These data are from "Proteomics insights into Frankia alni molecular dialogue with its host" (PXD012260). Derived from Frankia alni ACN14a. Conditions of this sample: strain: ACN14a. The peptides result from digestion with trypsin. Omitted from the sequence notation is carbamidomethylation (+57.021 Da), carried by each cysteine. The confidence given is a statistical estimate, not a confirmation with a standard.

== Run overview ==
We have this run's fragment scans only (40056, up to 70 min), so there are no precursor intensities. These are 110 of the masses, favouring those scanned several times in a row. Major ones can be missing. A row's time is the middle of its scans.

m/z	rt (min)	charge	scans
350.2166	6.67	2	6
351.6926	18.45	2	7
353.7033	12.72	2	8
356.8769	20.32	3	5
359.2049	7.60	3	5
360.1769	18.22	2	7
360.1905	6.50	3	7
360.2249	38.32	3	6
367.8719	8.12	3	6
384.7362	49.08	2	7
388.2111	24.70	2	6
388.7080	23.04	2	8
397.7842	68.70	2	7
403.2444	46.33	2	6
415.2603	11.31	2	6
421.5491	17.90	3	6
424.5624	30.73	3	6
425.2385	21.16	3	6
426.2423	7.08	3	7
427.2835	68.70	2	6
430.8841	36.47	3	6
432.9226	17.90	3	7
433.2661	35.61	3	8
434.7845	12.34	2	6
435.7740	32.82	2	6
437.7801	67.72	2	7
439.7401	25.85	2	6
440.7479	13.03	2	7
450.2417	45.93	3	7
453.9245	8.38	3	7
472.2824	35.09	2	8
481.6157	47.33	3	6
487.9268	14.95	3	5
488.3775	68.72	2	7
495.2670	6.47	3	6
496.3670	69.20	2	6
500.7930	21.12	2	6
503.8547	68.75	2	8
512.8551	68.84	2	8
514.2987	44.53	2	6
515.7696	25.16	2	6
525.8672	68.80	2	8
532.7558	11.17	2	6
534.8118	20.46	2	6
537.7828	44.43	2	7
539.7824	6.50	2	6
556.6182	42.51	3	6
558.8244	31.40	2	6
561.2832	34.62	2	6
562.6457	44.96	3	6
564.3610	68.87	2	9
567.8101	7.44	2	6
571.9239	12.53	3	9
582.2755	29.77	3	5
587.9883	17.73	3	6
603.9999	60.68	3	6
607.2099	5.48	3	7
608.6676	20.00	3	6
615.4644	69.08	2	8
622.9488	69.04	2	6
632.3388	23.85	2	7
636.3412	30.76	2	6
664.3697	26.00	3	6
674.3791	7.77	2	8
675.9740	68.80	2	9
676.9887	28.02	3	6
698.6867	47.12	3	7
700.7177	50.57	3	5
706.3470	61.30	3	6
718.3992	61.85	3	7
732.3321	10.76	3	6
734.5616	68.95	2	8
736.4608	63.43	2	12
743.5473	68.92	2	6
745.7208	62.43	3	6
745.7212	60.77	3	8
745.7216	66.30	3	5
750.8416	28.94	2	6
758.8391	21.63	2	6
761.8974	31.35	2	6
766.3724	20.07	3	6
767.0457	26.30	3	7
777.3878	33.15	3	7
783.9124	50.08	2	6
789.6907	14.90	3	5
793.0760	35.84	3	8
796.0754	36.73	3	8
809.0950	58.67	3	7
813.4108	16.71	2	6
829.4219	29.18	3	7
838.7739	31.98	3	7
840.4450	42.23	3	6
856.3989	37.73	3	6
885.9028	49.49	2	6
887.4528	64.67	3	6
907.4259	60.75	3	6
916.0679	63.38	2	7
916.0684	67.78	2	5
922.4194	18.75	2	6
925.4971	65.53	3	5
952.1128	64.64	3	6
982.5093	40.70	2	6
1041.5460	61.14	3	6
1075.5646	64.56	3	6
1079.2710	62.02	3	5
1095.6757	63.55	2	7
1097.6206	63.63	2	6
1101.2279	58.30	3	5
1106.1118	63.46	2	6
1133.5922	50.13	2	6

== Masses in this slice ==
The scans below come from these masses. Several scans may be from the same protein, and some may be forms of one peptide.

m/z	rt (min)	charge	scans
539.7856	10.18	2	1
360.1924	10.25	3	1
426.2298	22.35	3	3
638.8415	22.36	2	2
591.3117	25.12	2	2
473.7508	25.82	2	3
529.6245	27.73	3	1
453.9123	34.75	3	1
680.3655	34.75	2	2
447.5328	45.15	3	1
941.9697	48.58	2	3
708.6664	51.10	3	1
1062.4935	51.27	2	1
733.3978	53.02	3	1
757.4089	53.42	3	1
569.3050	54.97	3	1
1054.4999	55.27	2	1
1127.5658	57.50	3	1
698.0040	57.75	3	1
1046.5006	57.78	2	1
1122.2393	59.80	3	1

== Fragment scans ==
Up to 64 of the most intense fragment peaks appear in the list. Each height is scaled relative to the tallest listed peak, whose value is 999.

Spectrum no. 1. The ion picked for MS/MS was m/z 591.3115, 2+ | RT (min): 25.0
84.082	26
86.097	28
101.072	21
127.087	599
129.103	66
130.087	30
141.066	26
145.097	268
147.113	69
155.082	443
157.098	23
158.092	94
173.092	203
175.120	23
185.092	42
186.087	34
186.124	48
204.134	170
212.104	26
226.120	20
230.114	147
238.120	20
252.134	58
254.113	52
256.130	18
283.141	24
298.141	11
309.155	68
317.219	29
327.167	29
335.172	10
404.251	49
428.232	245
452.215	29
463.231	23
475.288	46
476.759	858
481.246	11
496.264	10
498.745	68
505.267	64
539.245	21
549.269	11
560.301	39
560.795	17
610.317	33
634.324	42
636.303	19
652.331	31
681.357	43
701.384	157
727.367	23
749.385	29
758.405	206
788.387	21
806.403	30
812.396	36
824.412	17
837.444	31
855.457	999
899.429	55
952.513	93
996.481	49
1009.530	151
ID: TAGPPGPEASIGK (confidence 99%)
Protein: Acyl-CoA dehydrogenase (FRAAL0378, Q0RTP4)
Fragment assignments: y9+ (855.457); y10++ (476.759); b2-H2O+ (155.082); a2+ (145.097); y9++ (428.232); y8+ (758.405); b2+ (173.092); y2+ (204.134); y7+ (701.384); y11+ (1009.530); b3+ (230.114); y10+ (952.513); y1+ (147.113); b4-H2O+ (309.155); y1-H2O+ (129.103); y11++ (505.267); internal-GPP (252.134); y4+ (404.251); y2-H2O+ (186.124); y5+ (475.288); y9-H2O+ (837.444); y1-NH3+ (130.087); b4+ (327.167); y3+ (317.219); internal-PGPEA (452.215); immonium L/I (86.097); immonium K-NH3 (84.082); b3-H2O+ (212.104); b6-H2O+ (463.231); internal-PGPEAS (539.245); internal-AGP (226.120); b6+ (481.246); internal-PPGPEA (549.269); internal-PEA (298.141); y11-H2O++ (496.264)

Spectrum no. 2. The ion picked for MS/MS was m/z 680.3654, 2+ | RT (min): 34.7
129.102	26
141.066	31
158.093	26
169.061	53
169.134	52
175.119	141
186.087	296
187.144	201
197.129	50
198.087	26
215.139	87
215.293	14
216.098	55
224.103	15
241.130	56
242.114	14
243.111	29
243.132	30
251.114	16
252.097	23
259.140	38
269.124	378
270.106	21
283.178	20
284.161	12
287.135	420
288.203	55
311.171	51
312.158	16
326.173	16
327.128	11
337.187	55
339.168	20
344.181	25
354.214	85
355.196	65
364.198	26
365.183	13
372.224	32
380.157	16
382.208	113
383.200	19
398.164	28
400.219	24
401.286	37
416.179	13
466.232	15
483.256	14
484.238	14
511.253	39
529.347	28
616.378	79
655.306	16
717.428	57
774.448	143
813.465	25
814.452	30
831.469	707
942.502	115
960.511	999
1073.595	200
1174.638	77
ID: ANTIEGGTSQILR (confidence 99%)
Protein: Acyl-CoA dehydrogenase (FRAAL0378, Q0RTP4)
Fragment assignments: y9+ (960.511); y8+ (831.469); b3+ (287.135); b3-H2O+ (269.124); b2+ (186.087); internal-TI-CO (187.144); y10+ (1073.595); y7+ (774.448); y1+ (175.119); y9-H2O+ (942.502); b4-H2O+ (382.208); internal-TI (215.139); y5+ (616.378); y11+ (1174.638); y6+ (717.428); internal-NT (216.098); y2+ (288.203); b2-NH3+ (169.061); internal-TI-H2O (197.129); b5-H2O+ (511.253); a3+ (259.140); y3+ (401.286); a4+ (372.224); internal-IE (243.132); y4+ (529.347); internal-NT-H2O (198.087); a2+ (158.093); internal-TIE (344.181); y8-H2O+ (813.465); b4+ (400.219); b3-NH3+ (270.106); internal-TIE-H2O (326.173)

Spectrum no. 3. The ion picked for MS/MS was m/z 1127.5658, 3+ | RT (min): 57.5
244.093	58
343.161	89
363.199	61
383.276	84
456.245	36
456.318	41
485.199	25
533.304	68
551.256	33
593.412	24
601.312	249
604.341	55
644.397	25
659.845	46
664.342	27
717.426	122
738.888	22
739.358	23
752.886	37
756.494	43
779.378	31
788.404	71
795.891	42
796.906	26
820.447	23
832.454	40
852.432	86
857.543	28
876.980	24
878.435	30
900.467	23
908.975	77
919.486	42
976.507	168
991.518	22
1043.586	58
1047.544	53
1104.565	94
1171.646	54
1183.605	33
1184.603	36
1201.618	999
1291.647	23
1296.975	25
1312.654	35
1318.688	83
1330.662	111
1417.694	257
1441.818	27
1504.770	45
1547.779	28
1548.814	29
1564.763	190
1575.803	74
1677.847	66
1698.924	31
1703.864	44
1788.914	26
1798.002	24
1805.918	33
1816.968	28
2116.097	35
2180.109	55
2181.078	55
ID: LLRPLYTGEQM(+15.99)WAQLFSEPGAGSDLAGLSTR (confidence 99%)
Protein: Acyl-CoA dehydrogenase (FRAAL0378, Q0RTP4)
Fragment assignments: y13+ (1201.618); y15+ (1417.694); y13++ (601.312); y16+ (1564.763); y10+ (976.507); y7+ (717.426); y14+ (1330.662); y12+ (1104.565); b14++ (852.432); b3+ (383.276); b11+ (1318.688); b15++ (908.975); b13+ (1575.803); b13++ (788.404); y5+ (533.304); y17+ (1677.847); y3+ (363.199); b9+ (1043.586); y6+ (604.341); b10+ (1171.646); y11+ (1047.544); b11++ (659.845); b12+ (1504.770); b14+ (1703.864); y9+ (919.486); y8+ (832.454); b12++ (752.886); y13-NH3+ (1184.603); b18-CH4SO+ (2116.097); y14-H2O+ (1312.654); y13-H2O+ (1183.605); y18+ (1805.918); internal-PGAGSD (485.199); b5+ (593.412); b15-NH3++ (900.467)

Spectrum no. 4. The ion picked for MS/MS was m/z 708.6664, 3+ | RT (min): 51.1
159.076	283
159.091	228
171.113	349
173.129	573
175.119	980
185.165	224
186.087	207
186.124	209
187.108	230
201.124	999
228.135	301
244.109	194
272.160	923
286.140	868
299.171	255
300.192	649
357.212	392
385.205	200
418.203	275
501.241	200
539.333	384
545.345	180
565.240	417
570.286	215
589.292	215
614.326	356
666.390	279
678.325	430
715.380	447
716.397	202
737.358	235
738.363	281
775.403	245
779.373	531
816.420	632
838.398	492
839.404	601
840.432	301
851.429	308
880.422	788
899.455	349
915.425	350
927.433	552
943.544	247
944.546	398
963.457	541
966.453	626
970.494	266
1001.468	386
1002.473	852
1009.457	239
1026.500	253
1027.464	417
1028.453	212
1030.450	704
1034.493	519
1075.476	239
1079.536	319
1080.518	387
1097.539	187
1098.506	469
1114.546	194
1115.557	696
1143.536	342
ID: LGDVGQGWNVAM(+15.99)TTLM(+15.99)NER (confidence 99%)
Protein: Acyl-CoA dehydrogenase (FRAAL0378, Q0RTP4)
Fragment assignments: y1+ (175.119); b3+ (286.140); y7+ (880.422); y7-CH4SO+ (816.420); b9+ (927.433); y8-CH4SO+ (963.457); y6+ (779.373); y9-CH4SO+ (1034.493); y5+ (678.325); y8+ (1027.464); y4+ (565.240); a4+ (357.212); b11-NH3+ (1080.518); y5-CH4SO+ (614.326); b2+ (171.113); b11-H2O+ (1079.536); y3+ (418.203); b10+ (1026.500); immonium W (159.091); b6+ (570.286); y4-CH4SO+ (501.241); b4+ (385.205); b11+ (1097.539)
Likely also present: SLVLYTATFQDR/2 at m/z 707.37, with b2+ (201.124); b3+ (300.192); y6+ (737.358); y8+ (1001.468); y9+ (1114.546)

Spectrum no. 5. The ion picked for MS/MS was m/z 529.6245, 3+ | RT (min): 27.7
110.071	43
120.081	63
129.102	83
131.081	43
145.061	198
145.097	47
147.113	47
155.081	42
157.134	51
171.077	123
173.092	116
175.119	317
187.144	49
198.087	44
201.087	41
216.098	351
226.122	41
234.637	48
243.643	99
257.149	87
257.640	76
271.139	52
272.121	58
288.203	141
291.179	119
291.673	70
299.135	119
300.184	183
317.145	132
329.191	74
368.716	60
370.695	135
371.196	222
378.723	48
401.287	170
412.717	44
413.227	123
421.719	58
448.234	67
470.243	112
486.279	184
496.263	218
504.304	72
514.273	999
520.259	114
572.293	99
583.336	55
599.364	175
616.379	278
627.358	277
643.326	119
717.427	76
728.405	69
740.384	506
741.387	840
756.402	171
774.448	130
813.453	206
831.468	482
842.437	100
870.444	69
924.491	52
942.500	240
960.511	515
Against scan 2, this peptide measures about 227.14 Da heavier. Shared peaks include that scan's y1+, y2+, y3+, y5+, y6+, y7+, y8+ and y9+. Moved by the same mass: that scan's b2+ to 413.227 (b4+ here), b3+ to 514.273 (b5+ here), b4+ to 627.358 (b6+ here).
ID: ARANTIEGGTSQILR (confidence 99%)
Protein: Acyl-CoA dehydrogenase (FRAAL0378, Q0RTP4)
Fragment assignments: b5+ (514.273); y9+ (960.511); y8+ (831.468); y1+ (175.119); y5+ (616.379); b6+ (627.358); y9-H2O+ (942.500); b5-H2O+ (496.263); y8-H2O+ (813.453); a5+ (486.279); a6+ (599.364); b7+ (756.402); y3+ (401.287); y2+ (288.203); y7+ (774.448); b4+ (413.227); b5++ (257.640); y6+ (717.427); a7+ (728.405); b9+ (870.444); y7-H2O++ (378.723)
Likely also present: SGATPAGWGPR/2 at m/z 528.76, with b2+ (145.061); b3+ (216.098); b4+ (317.145); y3+ (329.191); y5+ (572.293); y7+ (740.384)

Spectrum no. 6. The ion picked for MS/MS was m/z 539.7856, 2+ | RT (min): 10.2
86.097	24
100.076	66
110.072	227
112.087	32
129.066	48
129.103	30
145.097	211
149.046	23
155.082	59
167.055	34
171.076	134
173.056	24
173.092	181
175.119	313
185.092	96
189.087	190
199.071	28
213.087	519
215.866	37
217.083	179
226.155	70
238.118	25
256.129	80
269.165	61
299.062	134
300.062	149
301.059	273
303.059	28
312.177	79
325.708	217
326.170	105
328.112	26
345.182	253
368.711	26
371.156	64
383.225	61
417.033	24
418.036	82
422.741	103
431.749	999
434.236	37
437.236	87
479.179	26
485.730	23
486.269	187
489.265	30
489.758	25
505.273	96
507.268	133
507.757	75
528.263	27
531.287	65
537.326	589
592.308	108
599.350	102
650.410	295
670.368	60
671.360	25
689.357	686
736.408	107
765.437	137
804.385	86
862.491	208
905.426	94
ID: TDPDLPKHR (confidence 99%)
Protein: Acyl-CoA dehydrogenase (FRAAL0378, Q0RTP4)
Fragment assignments: y7++ (431.749); y4+ (537.326); internal-DP (213.087); y1+ (175.119); y5+ (650.410); immonium H (110.072); y5++ (325.708); y7+ (862.491); a2+ (189.087); b2+ (217.083); y6+ (765.437); internal-PDL (326.170); y7-H2O++ (422.741); internal-DP-CO (185.092); y2+ (312.177); internal-PK (226.155); y4++ (269.165); y6++ (383.225); immonium R-NH3 (112.087); y8++ (489.265); b2-H2O+ (199.071); internal-DPD (328.112); immonium L/I (86.097)

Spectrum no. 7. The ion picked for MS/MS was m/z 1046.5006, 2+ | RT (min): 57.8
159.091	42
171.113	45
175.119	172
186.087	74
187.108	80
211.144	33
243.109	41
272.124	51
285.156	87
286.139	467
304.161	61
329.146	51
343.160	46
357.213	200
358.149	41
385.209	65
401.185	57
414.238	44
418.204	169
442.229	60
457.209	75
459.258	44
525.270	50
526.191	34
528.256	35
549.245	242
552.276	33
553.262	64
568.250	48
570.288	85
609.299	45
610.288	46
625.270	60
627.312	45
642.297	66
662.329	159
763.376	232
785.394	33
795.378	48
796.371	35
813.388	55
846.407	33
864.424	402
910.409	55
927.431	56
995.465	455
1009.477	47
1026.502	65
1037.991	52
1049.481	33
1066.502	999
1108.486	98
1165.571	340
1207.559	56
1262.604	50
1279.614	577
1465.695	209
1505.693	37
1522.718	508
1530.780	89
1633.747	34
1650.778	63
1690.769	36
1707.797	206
Compared with scan 4, the neutral mass is about 31.99 Da lighter. Shared peaks include scan 4's b2+, b3+, b4+, b6+, b9+, b10+, y1+ and y3+. Shifted by that mass: that scan's y8+ to 995.465.
ID: LGDVGQGWNVAMTTLMNER (confidence 99%)
Protein: Acyl-CoA dehydrogenase (FRAAL0378, Q0RTP4)
Fragment assignments: y9+ (1066.502); y11+ (1279.614); y13+ (1522.718); b3+ (286.139); y8+ (995.465); y7+ (864.424); y10+ (1165.571); y4+ (549.245); y6+ (763.376); y12+ (1465.695); y15+ (1707.797); a4+ (357.213); y1+ (175.119); y3+ (418.204); y5+ (662.329); internal-VGQ (285.156); b6+ (570.288); internal-GQ (186.087); b4+ (385.209); b10+ (1026.502); b6-NH3+ (553.262); y14+ (1650.778); y2+ (304.161); b5+ (442.229); b9+ (927.431); b8+ (813.388); b9-NH3+ (910.409); parent-NH3++ (1037.991); internal-GDV (272.124); internal-GDVG (329.146); b8-H2O+ (795.378); b10-NH3+ (1009.477); b7-NH3+ (610.288); b7-H2O+ (609.299); b2+ (171.113); b7+ (627.312); immonium W (159.091); internal-GWN (358.149); internal-GQG (243.109); y13-NH3+ (1505.693); y15-NH3+ (1690.769); y14-NH3+ (1633.747); b6-H2O+ (552.276); y9-NH3+ (1049.481); a8+ (785.394); y7-H2O+ (846.407)

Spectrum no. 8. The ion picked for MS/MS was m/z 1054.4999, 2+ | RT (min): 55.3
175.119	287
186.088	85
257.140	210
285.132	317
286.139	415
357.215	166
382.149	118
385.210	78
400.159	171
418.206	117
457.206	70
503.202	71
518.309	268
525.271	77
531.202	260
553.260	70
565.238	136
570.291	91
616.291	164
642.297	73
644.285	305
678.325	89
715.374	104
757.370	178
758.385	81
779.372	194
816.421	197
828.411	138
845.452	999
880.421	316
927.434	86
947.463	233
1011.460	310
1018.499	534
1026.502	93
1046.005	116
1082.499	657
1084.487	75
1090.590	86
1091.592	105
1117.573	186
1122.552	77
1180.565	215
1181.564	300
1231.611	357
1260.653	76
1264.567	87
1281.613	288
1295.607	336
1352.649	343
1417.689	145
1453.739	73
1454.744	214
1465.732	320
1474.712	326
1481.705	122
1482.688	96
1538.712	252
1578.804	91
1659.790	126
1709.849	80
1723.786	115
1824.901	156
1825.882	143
Relative to scan 4, this peptide measures about 15.99 Da lighter. Recurring here: scan 4's b9+, b10+, y1+, y3+, y4+, y5+, y6+ and y7+. Moved by the same mass: that scan's y8+ to 1011.460.
ID: LGDVGQGWNVAMTTLM(+15.99)NER (confidence 99%)
Protein: Acyl-CoA dehydrogenase (FRAAL0378, Q0RTP4)
Fragment assignments: y9+ (1082.499); y9-CH4SO+ (1018.499); b3+ (286.139); y11-CH4SO+ (1231.611); y11+ (1295.607); y13-CH4SO+ (1474.712); y7+ (880.421); y8+ (1011.460); y10+ (1181.564); y1+ (175.119); y13+ (1538.712); y8-CH4SO+ (947.463); y7-CH4SO+ (816.421); y6+ (779.372); y10-CH4SO+ (1117.573); a4+ (357.215); y12-CH4SO+ (1417.689); y4+ (565.238); y15-CH4SO+ (1659.790); y12+ (1481.705); y3+ (418.206); y15+ (1723.786); y6-CH4SO+ (715.374); b10+ (1026.502); b6+ (570.291); y5+ (678.325); b9+ (927.434); b4+ (385.210); b6-NH3+ (553.260)

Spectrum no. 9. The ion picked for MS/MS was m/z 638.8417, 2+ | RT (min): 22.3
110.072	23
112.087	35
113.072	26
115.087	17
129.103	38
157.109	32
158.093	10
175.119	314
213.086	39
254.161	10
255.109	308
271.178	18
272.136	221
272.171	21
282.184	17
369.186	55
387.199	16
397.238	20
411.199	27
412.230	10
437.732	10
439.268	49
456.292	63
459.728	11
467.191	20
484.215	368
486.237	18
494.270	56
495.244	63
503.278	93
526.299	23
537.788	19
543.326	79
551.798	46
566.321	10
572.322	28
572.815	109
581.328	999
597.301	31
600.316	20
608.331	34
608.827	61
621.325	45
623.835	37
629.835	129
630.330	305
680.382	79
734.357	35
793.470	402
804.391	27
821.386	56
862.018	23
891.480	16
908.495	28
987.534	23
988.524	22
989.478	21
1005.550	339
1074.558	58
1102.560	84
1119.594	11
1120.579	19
ID: DRPDLHSPALR (confidence 99%)
Protein: Acyl-CoA dehydrogenase (FRAAL0378, Q0RTP4)
Fragment assignments: y10++ (581.328); y7+ (793.470); b4+ (484.215); y9+ (1005.550); y1+ (175.119); b2-NH3+ (255.109); parent-NH3++ (630.330); b2+ (272.136); parent-H2O++ (629.835); y10-NH3++ (572.815); y9++ (503.278); b10+ (1102.560); y6+ (680.382); y5+ (543.326); y4+ (456.292); b9++ (495.244); b7+ (821.386); y9-H2O++ (494.270); b3+ (369.186); y4-NH3+ (439.268); internal-PD (213.086); immonium R-NH3 (112.087); b6+ (734.357); y1-H2O+ (157.109); b5+ (597.301); y10-H2O++ (572.322); y8+ (908.495); b7++ (411.199); y9-H2O+ (987.534); immonium H (110.072); y5-NH3+ (526.299); y9-NH3+ (988.524); b9+ (989.478); y7++ (397.238); b4-NH3+ (467.191); b9-H2O++ (486.237); y2-NH3+ (271.178); b8++ (459.728); internal-RP (254.161); y1-NH3+ (158.093)

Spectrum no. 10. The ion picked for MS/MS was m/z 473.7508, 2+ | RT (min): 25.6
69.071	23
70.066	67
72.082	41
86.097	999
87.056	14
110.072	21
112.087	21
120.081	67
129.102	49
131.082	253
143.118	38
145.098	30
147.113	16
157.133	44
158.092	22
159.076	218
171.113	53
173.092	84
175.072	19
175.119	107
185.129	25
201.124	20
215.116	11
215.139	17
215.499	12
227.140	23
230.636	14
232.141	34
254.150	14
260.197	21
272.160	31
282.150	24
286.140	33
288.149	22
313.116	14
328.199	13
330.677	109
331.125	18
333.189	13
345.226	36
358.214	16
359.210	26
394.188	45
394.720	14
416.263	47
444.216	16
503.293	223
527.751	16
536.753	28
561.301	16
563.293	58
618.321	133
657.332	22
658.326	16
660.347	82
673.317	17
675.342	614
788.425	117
ID: SAIGDSALGR (confidence 99%)
Protein: Acyl-CoA dehydrogenase (FRAAL0378, Q0RTP4)
Fragment assignments: immonium L/I (86.097); y7+ (675.342); a2+ (131.082); y5+ (503.293); b2+ (159.076); y6+ (618.321); y8+ (788.425); y1+ (175.119); internal-IG (171.113); y4+ (416.263); internal-AI-CO (157.133); internal-IG-CO (143.118); y3+ (345.226); y2+ (232.141); internal-IGD (286.140); b3+ (272.160); internal-AI (185.129); y7-H2O+ (657.332); y1-NH3+ (158.092); immonium R-NH3 (112.087); internal-GDSA (331.125); b5+ (444.216); y8++ (394.720); b3-H2O+ (254.150); y3-NH3+ (328.199); y2-NH3+ (215.116)

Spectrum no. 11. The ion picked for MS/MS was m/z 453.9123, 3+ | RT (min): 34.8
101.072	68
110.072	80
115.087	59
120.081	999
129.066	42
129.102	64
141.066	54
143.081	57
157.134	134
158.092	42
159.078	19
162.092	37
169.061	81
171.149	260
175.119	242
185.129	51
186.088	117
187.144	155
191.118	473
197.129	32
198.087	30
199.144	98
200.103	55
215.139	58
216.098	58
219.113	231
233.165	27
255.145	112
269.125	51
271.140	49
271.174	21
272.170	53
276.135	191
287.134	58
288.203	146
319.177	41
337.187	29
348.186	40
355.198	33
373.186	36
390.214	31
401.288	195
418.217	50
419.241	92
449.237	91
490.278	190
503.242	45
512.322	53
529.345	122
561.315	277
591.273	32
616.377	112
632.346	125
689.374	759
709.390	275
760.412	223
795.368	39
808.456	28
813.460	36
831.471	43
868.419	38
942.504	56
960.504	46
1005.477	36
The same neutral mass as scan 2, at another charge and at about the same time. Shared peaks include that scan's b3+, y1+, y2+, y3+, y4+, y5+, y8+ and y9+.
ID: ANTIEGGTSQILR (confidence 99%)
Protein: Acyl-CoA dehydrogenase (FRAAL0378, Q0RTP4)
Fragment assignments: y1+ (175.119); y3+ (401.288); y2+ (288.203); y4+ (529.345); b2+ (186.088); y5+ (616.377); b2-NH3+ (169.061); immonium Q (101.072); b3+ (287.134); y9-H2O+ (942.504); y4-NH3+ (512.322); b3-H2O+ (269.125); y9+ (960.504); y8+ (831.471); a2+ (158.092); y8-H2O+ (813.460); y2-NH3+ (271.174)
Likely also present: FAGAAAFPR/2 at m/z 454.24, with b2+ (219.113); y2+ (272.170); b3+ (276.135); y3+ (419.241); y4+ (490.278); y5+ (561.315); y7+ (689.374); y8+ (760.412)

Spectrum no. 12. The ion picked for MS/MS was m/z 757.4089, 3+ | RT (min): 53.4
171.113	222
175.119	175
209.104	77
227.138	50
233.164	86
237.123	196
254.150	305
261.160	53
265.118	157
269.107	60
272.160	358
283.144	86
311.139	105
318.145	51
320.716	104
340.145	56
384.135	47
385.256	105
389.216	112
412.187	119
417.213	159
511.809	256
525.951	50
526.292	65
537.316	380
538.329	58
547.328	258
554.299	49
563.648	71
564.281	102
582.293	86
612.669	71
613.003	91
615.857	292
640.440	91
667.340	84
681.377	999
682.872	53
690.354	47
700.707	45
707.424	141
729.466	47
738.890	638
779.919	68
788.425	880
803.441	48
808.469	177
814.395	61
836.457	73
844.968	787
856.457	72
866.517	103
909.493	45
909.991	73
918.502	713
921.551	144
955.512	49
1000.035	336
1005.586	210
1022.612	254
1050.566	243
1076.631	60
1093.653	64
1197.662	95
ID: GLTYFIVDMHAPGVEVRPLR (confidence 99%)
Protein: Acyl-CoA dehydrogenase (FRAAL0378, Q0RTP4)
Fragment assignments: y12++ (681.377); y14++ (788.425); y15++ (844.968); y16++ (918.502); y13++ (738.890); b3+ (272.160); y17++ (1000.035); b3-H2O+ (254.150); y11++ (615.857); y10++ (547.328); y9++ (511.809); y9+ (1022.612); y18++ (1050.566); b2+ (171.113); y9-NH3+ (1005.586); internal-TY-CO (237.123); y1+ (175.119); b4-H2O+ (417.213); internal-TY (265.118); internal-TYF (412.187); internal-YF (311.139); y3+ (385.256); y5++ (320.716); b5-H2O+ (564.281); internal-YF-CO (283.144); internal-FI-CO (233.164); b5+ (582.293); internal-HA (209.104); y15-NH3++ (836.457); y16-NH3++ (909.991); y14-NH3++ (779.919); y10+ (1093.653); internal-MH (269.107); y10-NH3+ (1076.631); internal-MHA (340.145); internal-FI (261.160); a5+ (554.299); internal-DMH (384.135); y16-H2O++ (909.493); y18+++ (700.707)
Likely also present: LGM(+15.99)FELTGLPPAPR/2 at m/z 757.91, with y5+ (537.316); y7+ (707.424); y8+ (808.469); y9+ (921.551); y11+ (1197.662)

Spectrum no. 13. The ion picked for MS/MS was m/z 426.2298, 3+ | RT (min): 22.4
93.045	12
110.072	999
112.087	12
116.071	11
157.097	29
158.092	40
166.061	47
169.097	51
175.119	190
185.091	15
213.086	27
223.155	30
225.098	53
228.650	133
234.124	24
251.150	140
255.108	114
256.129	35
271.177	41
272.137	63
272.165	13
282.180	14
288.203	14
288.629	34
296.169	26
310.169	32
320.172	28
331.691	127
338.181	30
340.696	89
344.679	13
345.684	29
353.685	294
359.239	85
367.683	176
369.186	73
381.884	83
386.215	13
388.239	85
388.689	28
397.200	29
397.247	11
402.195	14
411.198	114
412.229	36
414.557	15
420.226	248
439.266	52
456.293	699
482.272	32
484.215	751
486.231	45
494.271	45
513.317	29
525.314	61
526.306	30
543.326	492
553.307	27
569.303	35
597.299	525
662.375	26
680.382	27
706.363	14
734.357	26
The same neutral mass as scan 9, in a different charge state and at about the same time. The peaks in common include scan 9's b4+, b5+, b6+, b7++, y1+, y4+, y5+ and y6+.
ID: DRPDLHSPALR (confidence 99%)
Protein: Acyl-CoA dehydrogenase (FRAAL0378, Q0RTP4)
Fragment assignments: immonium H (110.072); b4+ (484.215); y4+ (456.293); b5+ (597.299); y5+ (543.326); parent-H2O+++ (420.226); y1+ (175.119); b6++ (367.683); internal-LH (251.150); y4++ (228.650); y6-H2O++ (331.691); b2-NH3+ (255.108); b7++ (411.198); y6++ (340.696); y3+ (359.239); b3+ (369.186); b2+ (272.137); y5-H2O+ (525.314); internal-HS (225.098); y4-NH3+ (439.266); internal-PA (169.097); y9-H2O++ (494.271); y2-NH3+ (271.177); y1-NH3+ (158.092); a5+ (569.303); internal-SPA (256.129); internal-RPDL (482.272); internal-LH-CO (223.155); internal-LHS (338.181); internal-SP-CO (157.097); internal-LHS-H2O (320.172); y6+ (680.382); internal-PD (213.086); y6-H2O+ (662.375); b6+ (734.357); internal-SP (185.091); y2+ (288.203); internal-PAL (282.180); b7-H2O++ (402.195); a6+ (706.363); y5++ (272.165); immonium R-NH3 (112.087)

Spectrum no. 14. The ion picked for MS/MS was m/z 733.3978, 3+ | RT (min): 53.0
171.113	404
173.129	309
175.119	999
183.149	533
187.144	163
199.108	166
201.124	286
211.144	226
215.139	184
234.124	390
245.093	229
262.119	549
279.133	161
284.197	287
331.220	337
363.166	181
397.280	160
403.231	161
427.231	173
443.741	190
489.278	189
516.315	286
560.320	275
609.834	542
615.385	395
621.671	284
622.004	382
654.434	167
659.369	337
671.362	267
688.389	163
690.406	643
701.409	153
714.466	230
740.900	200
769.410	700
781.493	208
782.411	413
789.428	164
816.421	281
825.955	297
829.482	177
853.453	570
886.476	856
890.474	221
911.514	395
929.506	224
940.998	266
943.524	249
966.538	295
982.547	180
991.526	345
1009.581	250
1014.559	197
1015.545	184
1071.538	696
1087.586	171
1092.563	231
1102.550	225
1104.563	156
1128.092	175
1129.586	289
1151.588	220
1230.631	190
ID: unknown

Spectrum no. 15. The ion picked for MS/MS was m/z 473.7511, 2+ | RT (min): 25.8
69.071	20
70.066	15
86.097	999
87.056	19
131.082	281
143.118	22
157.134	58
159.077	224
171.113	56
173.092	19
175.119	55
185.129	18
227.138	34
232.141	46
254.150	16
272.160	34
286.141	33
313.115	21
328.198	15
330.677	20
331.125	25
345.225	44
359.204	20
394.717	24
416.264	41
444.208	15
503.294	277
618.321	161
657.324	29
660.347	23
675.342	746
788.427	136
The same precursor as scan 10 and at about the same time. Shared peaks include scan 10's y2+, y3+, y4+, y5+, y6+, y7+, y8+ and y8++.
ID: SAIGDSALGR (confidence 99%)
Protein: Acyl-CoA dehydrogenase (FRAAL0378, Q0RTP4)
Fragment assignments: immonium L/I (86.097); y7+ (675.342); a2+ (131.082); y5+ (503.294); b2+ (159.077); y6+ (618.321); y8+ (788.427); internal-AI-CO (157.134); internal-IG (171.113); y1+ (175.119); y2+ (232.141); y3+ (345.225); y4+ (416.264); b3+ (272.160); internal-IGD (286.141); internal-GDSA (331.125); y8++ (394.717); internal-IG-CO (143.118); internal-AI (185.129); b3-H2O+ (254.150); y3-NH3+ (328.198); b5+ (444.208)

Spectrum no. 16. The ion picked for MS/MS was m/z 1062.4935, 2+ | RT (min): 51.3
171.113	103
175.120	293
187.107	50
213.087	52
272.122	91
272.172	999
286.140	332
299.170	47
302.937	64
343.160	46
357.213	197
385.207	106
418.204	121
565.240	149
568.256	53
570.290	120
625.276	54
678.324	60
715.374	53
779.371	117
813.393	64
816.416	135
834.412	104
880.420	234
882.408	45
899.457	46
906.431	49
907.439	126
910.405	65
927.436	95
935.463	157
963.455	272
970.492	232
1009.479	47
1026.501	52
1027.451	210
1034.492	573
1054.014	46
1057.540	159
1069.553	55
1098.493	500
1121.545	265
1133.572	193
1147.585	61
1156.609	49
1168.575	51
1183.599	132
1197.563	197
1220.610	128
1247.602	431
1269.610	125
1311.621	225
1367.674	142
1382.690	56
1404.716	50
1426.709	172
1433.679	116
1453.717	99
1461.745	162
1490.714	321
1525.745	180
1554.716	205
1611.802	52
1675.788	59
The same neutral mass as scan 4, in a different charge state and at about the same time. Recurring here: that scan's b10+, y1+, y3+, y4+, y5+, y6+, y7+ and y8+.
ID: LGDVGQGWNVAM(+15.99)TTLM(+15.99)NER (confidence 99%)
Protein: Acyl-CoA dehydrogenase (FRAAL0378, Q0RTP4)
Fragment assignments: y9-CH4SO+ (1034.492); y9+ (1098.493); y11-CH4SO+ (1247.602); b3+ (286.140); y13-CH4SO+ (1490.714); y1+ (175.120); y8-CH4SO+ (963.455); y7+ (880.420); y11+ (1311.621); y8+ (1027.451); y13+ (1554.716); a4+ (357.213); y10+ (1197.563); y4+ (565.240); y7-CH4SO+ (816.416); y3+ (418.204); b6+ (570.290); y6+ (779.371); y12-CH4SO+ (1433.679); b4+ (385.207); b2+ (171.113); b9+ (927.436); internal-GDV (272.122); b9-NH3+ (910.405); b8+ (813.393); y5+ (678.324); y15-CH4SO+ (1675.788); y6-CH4SO+ (715.374); b10+ (1026.501); b10-NH3+ (1009.479)
Likely also present: LGETAQGTFVWTGAM(+15.99)TPVSR/2 at m/z 1063.03, with y8+ (834.412); y9+ (935.463); y10+ (1121.545); y11+ (1220.610); y12+ (1367.674); y14+ (1525.745)

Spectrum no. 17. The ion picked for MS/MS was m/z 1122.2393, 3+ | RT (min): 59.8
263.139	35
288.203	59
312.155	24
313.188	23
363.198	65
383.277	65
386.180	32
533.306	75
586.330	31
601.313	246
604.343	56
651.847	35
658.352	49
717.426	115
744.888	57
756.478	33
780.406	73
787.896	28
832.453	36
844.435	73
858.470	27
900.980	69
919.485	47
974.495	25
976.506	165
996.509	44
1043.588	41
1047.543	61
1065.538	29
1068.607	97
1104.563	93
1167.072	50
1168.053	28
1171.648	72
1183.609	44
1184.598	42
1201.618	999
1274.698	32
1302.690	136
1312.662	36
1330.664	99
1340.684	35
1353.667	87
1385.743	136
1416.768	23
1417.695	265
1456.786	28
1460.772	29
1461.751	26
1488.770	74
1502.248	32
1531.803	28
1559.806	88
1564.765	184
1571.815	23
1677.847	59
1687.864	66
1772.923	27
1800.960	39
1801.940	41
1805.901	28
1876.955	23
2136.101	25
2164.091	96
Relative to scan 3, the neutral mass is about 15.98 Da lighter. The peaks in common include that scan's y12+, y13+, y13++, y14+, y15+, y16+, y17+ and y18+. Shifted by that mass, divided by the ion's charge: that scan's b11+ to 1302.690, b11++ to 651.847, b12+ to 1488.770, b12++ to 744.888, b13+ to 1559.806.
ID: LLRPLYTGEQMWAQLFSEPGAGSDLAGLSTR (confidence 99%)
Protein: Acyl-CoA dehydrogenase (FRAAL0378, Q0RTP4)
Fragment assignments: y13+ (1201.618); y15+ (1417.695); y13++ (601.313); y16+ (1564.765); y10+ (976.506); b11+ (1302.690); y7+ (717.426); y14+ (1330.664); b18+ (2164.091); y12+ (1104.563); b13+ (1559.806); y5+ (533.306); b12+ (1488.770); b14++ (844.435); b13++ (780.406); b10+ (1171.648); b15++ (900.980); b14+ (1687.864); b3+ (383.277); y3+ (363.198); y11+ (1047.543); b5-H2O++ (288.203); y17+ (1677.847); b12++ (744.888); y6+ (604.343); y9+ (919.485); y13-H2O+ (1183.609); y13-NH3+ (1184.598); b9+ (1043.588); b15+ (1800.960); y14-H2O+ (1312.662); y8+ (832.453); b11++ (651.847); b6+ (756.478); internal-WAQ (386.180); a11+ (1274.698); b10++ (586.330); a12+ (1460.772); a13+ (1531.803); y18+ (1805.901); a18+ (2136.101); y19+ (1876.955); internal-AQL (313.188)

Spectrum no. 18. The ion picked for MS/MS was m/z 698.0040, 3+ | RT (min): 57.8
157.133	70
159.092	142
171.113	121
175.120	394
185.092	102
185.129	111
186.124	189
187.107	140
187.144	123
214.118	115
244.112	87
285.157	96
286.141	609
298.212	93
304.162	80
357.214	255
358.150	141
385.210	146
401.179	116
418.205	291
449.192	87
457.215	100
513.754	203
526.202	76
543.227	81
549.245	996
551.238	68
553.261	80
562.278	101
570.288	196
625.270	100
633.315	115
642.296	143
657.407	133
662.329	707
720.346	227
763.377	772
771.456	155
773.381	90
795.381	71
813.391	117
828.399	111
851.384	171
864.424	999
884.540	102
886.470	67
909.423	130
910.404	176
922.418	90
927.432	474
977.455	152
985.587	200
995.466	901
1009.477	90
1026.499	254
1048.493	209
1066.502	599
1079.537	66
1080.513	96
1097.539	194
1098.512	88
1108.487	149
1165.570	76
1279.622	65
Same neutral mass as scan 7, in a different charge state and at about the same time. Recurring here: scan 7's y4+, y5+, y6+, y7+, y8+, y9+, y10+ and y11+.
ID: LGDVGQGWNVAMTTLMNER (confidence 99%)
Protein: Acyl-CoA dehydrogenase (FRAAL0378, Q0RTP4)
Fragment assignments: y7+ (864.424); y4+ (549.245); y8+ (995.466); y6+ (763.377); y5+ (662.329); b3+ (286.141); y9+ (1066.502); b9+ (927.432); y1+ (175.120); y3+ (418.205); a4+ (357.214); b10+ (1026.499); y9-H2O+ (1048.493); b6+ (570.288); b11+ (1097.539); internal-NV-CO (186.124); b9-NH3+ (910.404); y8-H2O+ (977.455); b4+ (385.210); immonium W (159.092); internal-GWN (358.150); b9-H2O+ (909.423); b2+ (171.113); b8+ (813.391); y3-NH3+ (401.179); internal-NV (214.118); internal-VGQ (285.157); b11-NH3+ (1080.513); b10-NH3+ (1009.477); y2+ (304.162); b6-NH3+ (553.261); y10+ (1165.570); b8-H2O+ (795.381); b11-H2O+ (1079.537); y11+ (1279.622)

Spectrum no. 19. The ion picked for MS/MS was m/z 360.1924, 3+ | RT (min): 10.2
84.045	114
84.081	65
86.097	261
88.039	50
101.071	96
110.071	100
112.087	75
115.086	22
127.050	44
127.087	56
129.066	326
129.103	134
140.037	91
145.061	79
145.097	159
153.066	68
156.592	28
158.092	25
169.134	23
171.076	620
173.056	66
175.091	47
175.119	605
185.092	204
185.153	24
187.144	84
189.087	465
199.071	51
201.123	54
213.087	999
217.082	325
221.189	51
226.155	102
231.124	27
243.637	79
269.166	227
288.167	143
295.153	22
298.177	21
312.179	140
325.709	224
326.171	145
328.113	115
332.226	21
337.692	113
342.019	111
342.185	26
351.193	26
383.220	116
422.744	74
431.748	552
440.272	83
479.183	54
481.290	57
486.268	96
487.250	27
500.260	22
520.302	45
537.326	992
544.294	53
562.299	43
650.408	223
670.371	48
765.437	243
The same neutral mass as scan 6, in a different charge state and at about the same time. Shared peaks include scan 6's y2+, y4+, y4++, y5+, y5++, y6+, y6++ and y7++.
ID: TDPDLPKHR (confidence 99%)
Protein: Acyl-CoA dehydrogenase (FRAAL0378, Q0RTP4)
Fragment assignments: internal-DP (213.087); y4+ (537.326); y1+ (175.119); y7++ (431.748); a2+ (189.087); b2+ (217.082); immonium L/I (86.097); y6+ (765.437); y4++ (269.166); y5++ (325.709); y5+ (650.408); internal-DP-CO (185.092); internal-PDL (326.171); y7+++ (288.167); y2+ (312.179); y6++ (383.220); internal-DPD (328.113); internal-PK (226.155); immonium H (110.071); y3+ (440.272); immonium R-NH3 (112.087); y7-H2O++ (422.744); immonium K-NH3 (84.081); b2-H2O+ (199.071); immonium D (88.039); y4-NH3+ (520.302); y2++ (156.592); y1-NH3+ (158.092); y2-NH3+ (295.153)

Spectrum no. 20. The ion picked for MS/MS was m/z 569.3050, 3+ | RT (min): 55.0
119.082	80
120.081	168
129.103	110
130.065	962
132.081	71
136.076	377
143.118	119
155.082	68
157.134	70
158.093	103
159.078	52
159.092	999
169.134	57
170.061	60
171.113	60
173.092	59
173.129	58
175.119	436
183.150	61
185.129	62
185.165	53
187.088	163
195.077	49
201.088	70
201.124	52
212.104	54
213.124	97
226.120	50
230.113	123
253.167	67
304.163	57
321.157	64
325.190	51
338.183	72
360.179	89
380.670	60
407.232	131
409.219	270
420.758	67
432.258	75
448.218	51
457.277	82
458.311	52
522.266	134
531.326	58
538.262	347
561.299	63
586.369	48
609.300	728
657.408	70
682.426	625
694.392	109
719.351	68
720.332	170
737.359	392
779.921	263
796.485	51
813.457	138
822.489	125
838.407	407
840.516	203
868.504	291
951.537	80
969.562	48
ID: LRLADLWTQAEAYR (confidence 99%)
Protein: Acyl-CoA dehydrogenase (FRAAL0378, Q0RTP4)
Fragment assignments: immonium W (159.092); y5+ (609.300); b6+ (682.426); y1+ (175.119); y7+ (838.407); y6+ (737.359); immonium Y (136.076); y4+ (538.262); b7+ (868.504); y3+ (409.219); a7+ (840.516); y6-NH3+ (720.332); internal-TQ (230.113); y1-NH3+ (158.093); y6-H2O++ (360.179); b8-H2O+ (951.537); y2+ (338.183); internal-AE (201.088); internal-LA-CO (157.134); y6-H2O+ (719.351); b2-NH3+ (253.167); y2-NH3+ (321.157); internal-LA (185.129); internal-AE-CO (173.092); internal-TQ-H2O (212.104); b8+ (969.562)

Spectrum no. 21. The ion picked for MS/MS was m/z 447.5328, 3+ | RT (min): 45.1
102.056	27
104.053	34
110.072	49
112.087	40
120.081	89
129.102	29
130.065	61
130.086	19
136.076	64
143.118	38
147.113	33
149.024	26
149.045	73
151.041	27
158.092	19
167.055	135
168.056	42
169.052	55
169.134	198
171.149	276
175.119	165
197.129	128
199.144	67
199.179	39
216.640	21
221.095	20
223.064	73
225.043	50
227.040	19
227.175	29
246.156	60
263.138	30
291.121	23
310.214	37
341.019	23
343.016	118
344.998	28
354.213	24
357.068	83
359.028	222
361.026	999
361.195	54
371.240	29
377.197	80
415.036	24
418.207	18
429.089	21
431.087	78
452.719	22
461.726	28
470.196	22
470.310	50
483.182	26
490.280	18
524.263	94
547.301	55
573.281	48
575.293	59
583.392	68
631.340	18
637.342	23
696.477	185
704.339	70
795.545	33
ID: no reliable match

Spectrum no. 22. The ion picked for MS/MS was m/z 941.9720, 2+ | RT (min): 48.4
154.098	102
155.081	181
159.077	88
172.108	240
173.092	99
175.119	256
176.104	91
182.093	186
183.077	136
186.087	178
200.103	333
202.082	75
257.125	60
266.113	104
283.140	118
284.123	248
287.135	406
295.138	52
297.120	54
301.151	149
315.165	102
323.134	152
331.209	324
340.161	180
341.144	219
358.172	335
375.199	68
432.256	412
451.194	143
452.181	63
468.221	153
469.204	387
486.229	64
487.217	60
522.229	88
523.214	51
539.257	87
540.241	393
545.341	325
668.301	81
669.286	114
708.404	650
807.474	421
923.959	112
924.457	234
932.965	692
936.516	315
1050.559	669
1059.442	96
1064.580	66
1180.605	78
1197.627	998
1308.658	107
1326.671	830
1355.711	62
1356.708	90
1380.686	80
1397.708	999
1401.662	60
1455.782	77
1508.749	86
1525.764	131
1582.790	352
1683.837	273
ID: QATGQAEFNEVYLTGVR (confidence 99%)
Protein: Acyl-CoA dehydrogenase (FRAAL0378, Q0RTP4)
Fragment assignments: y12+ (1397.708); y10+ (1197.627); y11+ (1326.671); parent-H2O++ (932.965); y9+ (1050.559); y6+ (708.404); y7+ (807.474); y4+ (432.256); internal-TGQ (287.135); b6-NH3+ (540.241); b5-NH3+ (469.204); y14+ (1582.790); b4+ (358.172); b2+ (200.103); y5+ (545.341); y3+ (331.209); y8+ (936.516); y15+ (1683.837); y1+ (175.119); b3-NH3+ (284.123); a2+ (172.108); b4-NH3+ (341.144); b2-H2O+ (182.093); internal-AT-H2O (155.081); b4-H2O+ (340.161); internal-GQ (186.087); b5-H2O+ (468.221); b3+ (301.151); b2-NH3+ (183.077); y13+ (1525.764); b3-H2O+ (283.140); b7-NH3+ (669.286); y11-H2O+ (1308.658); internal-AT (173.092); b10-NH3+ (1059.442); internal-TG (159.077); b6-H2O+ (539.257); y13-NH3+ (1508.749); b7-H2O+ (668.301); y12-NH3+ (1380.686); y10-NH3+ (1180.605); b5+ (486.229); internal-GQA (257.125)

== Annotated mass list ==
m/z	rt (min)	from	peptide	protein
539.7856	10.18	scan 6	TDPDLPKHR	Acyl-CoA dehydrogenase (Q0RTP4)
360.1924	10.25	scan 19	TDPDLPKHR	Acyl-CoA dehydrogenase (Q0RTP4)
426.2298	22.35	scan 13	DRPDLHSPALR	Acyl-CoA dehydrogenase (Q0RTP4)
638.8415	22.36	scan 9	DRPDLHSPALR	Acyl-CoA dehydrogenase (Q0RTP4)
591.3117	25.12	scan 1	TAGPPGPEASIGK	Acyl-CoA dehydrogenase (Q0RTP4)
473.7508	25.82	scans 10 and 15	SAIGDSALGR	Acyl-CoA dehydrogenase (Q0RTP4)
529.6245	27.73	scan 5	ARANTIEGGTSQILR	Acyl-CoA dehydrogenase (Q0RTP4)
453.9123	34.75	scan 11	ANTIEGGTSQILR	Acyl-CoA dehydrogenase (Q0RTP4)
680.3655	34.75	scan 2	ANTIEGGTSQILR	Acyl-CoA dehydrogenase (Q0RTP4)
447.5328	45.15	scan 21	unlabelled	-
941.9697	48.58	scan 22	QATGQAEFNEVYLTGVR	Acyl-CoA dehydrogenase (Q0RTP4)
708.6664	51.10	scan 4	LGDVGQGWNVAM(+15.99)TTLM(+15.99)NER	Acyl-CoA dehydrogenase (Q0RTP4)
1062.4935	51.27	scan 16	LGDVGQGWNVAM(+15.99)TTLM(+15.99)NER	Acyl-CoA dehydrogenase (Q0RTP4)
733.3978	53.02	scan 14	unlabelled	-
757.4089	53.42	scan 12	GLTYFIVDMHAPGVEVRPLR	Acyl-CoA dehydrogenase (Q0RTP4)
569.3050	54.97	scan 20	LRLADLWTQAEAYR	Acyl-CoA dehydrogenase (Q0RTP4)
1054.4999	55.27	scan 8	LGDVGQGWNVAMTTLM(+15.99)NER	Acyl-CoA dehydrogenase (Q0RTP4)
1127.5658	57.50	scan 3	LLRPLYTGEQM(+15.99)WAQLFSEPGAGSDLAGLSTR	Acyl-CoA dehydrogenase (Q0RTP4)
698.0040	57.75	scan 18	LGDVGQGWNVAMTTLMNER	Acyl-CoA dehydrogenase (Q0RTP4)
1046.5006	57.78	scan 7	LGDVGQGWNVAMTTLMNER	Acyl-CoA dehydrogenase (Q0RTP4)
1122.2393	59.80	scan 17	LLRPLYTGEQMWAQLFSEPGAGSDLAGLSTR	Acyl-CoA dehydrogenase (Q0RTP4)

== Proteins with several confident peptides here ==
- Scans 1, 2, 3, 4, 5, 6, 7, 8, 9, 10, 11, 12, 13, 15, 16, 17, 18, 19, 20 and 22: 11 peptides of Acyl-CoA dehydrogenase (FRAAL0378, Q0RTP4). These scans cover residues 85-115, 147-192, 199-227, 241-265, 276-288 and 330-344 of its 372 residues.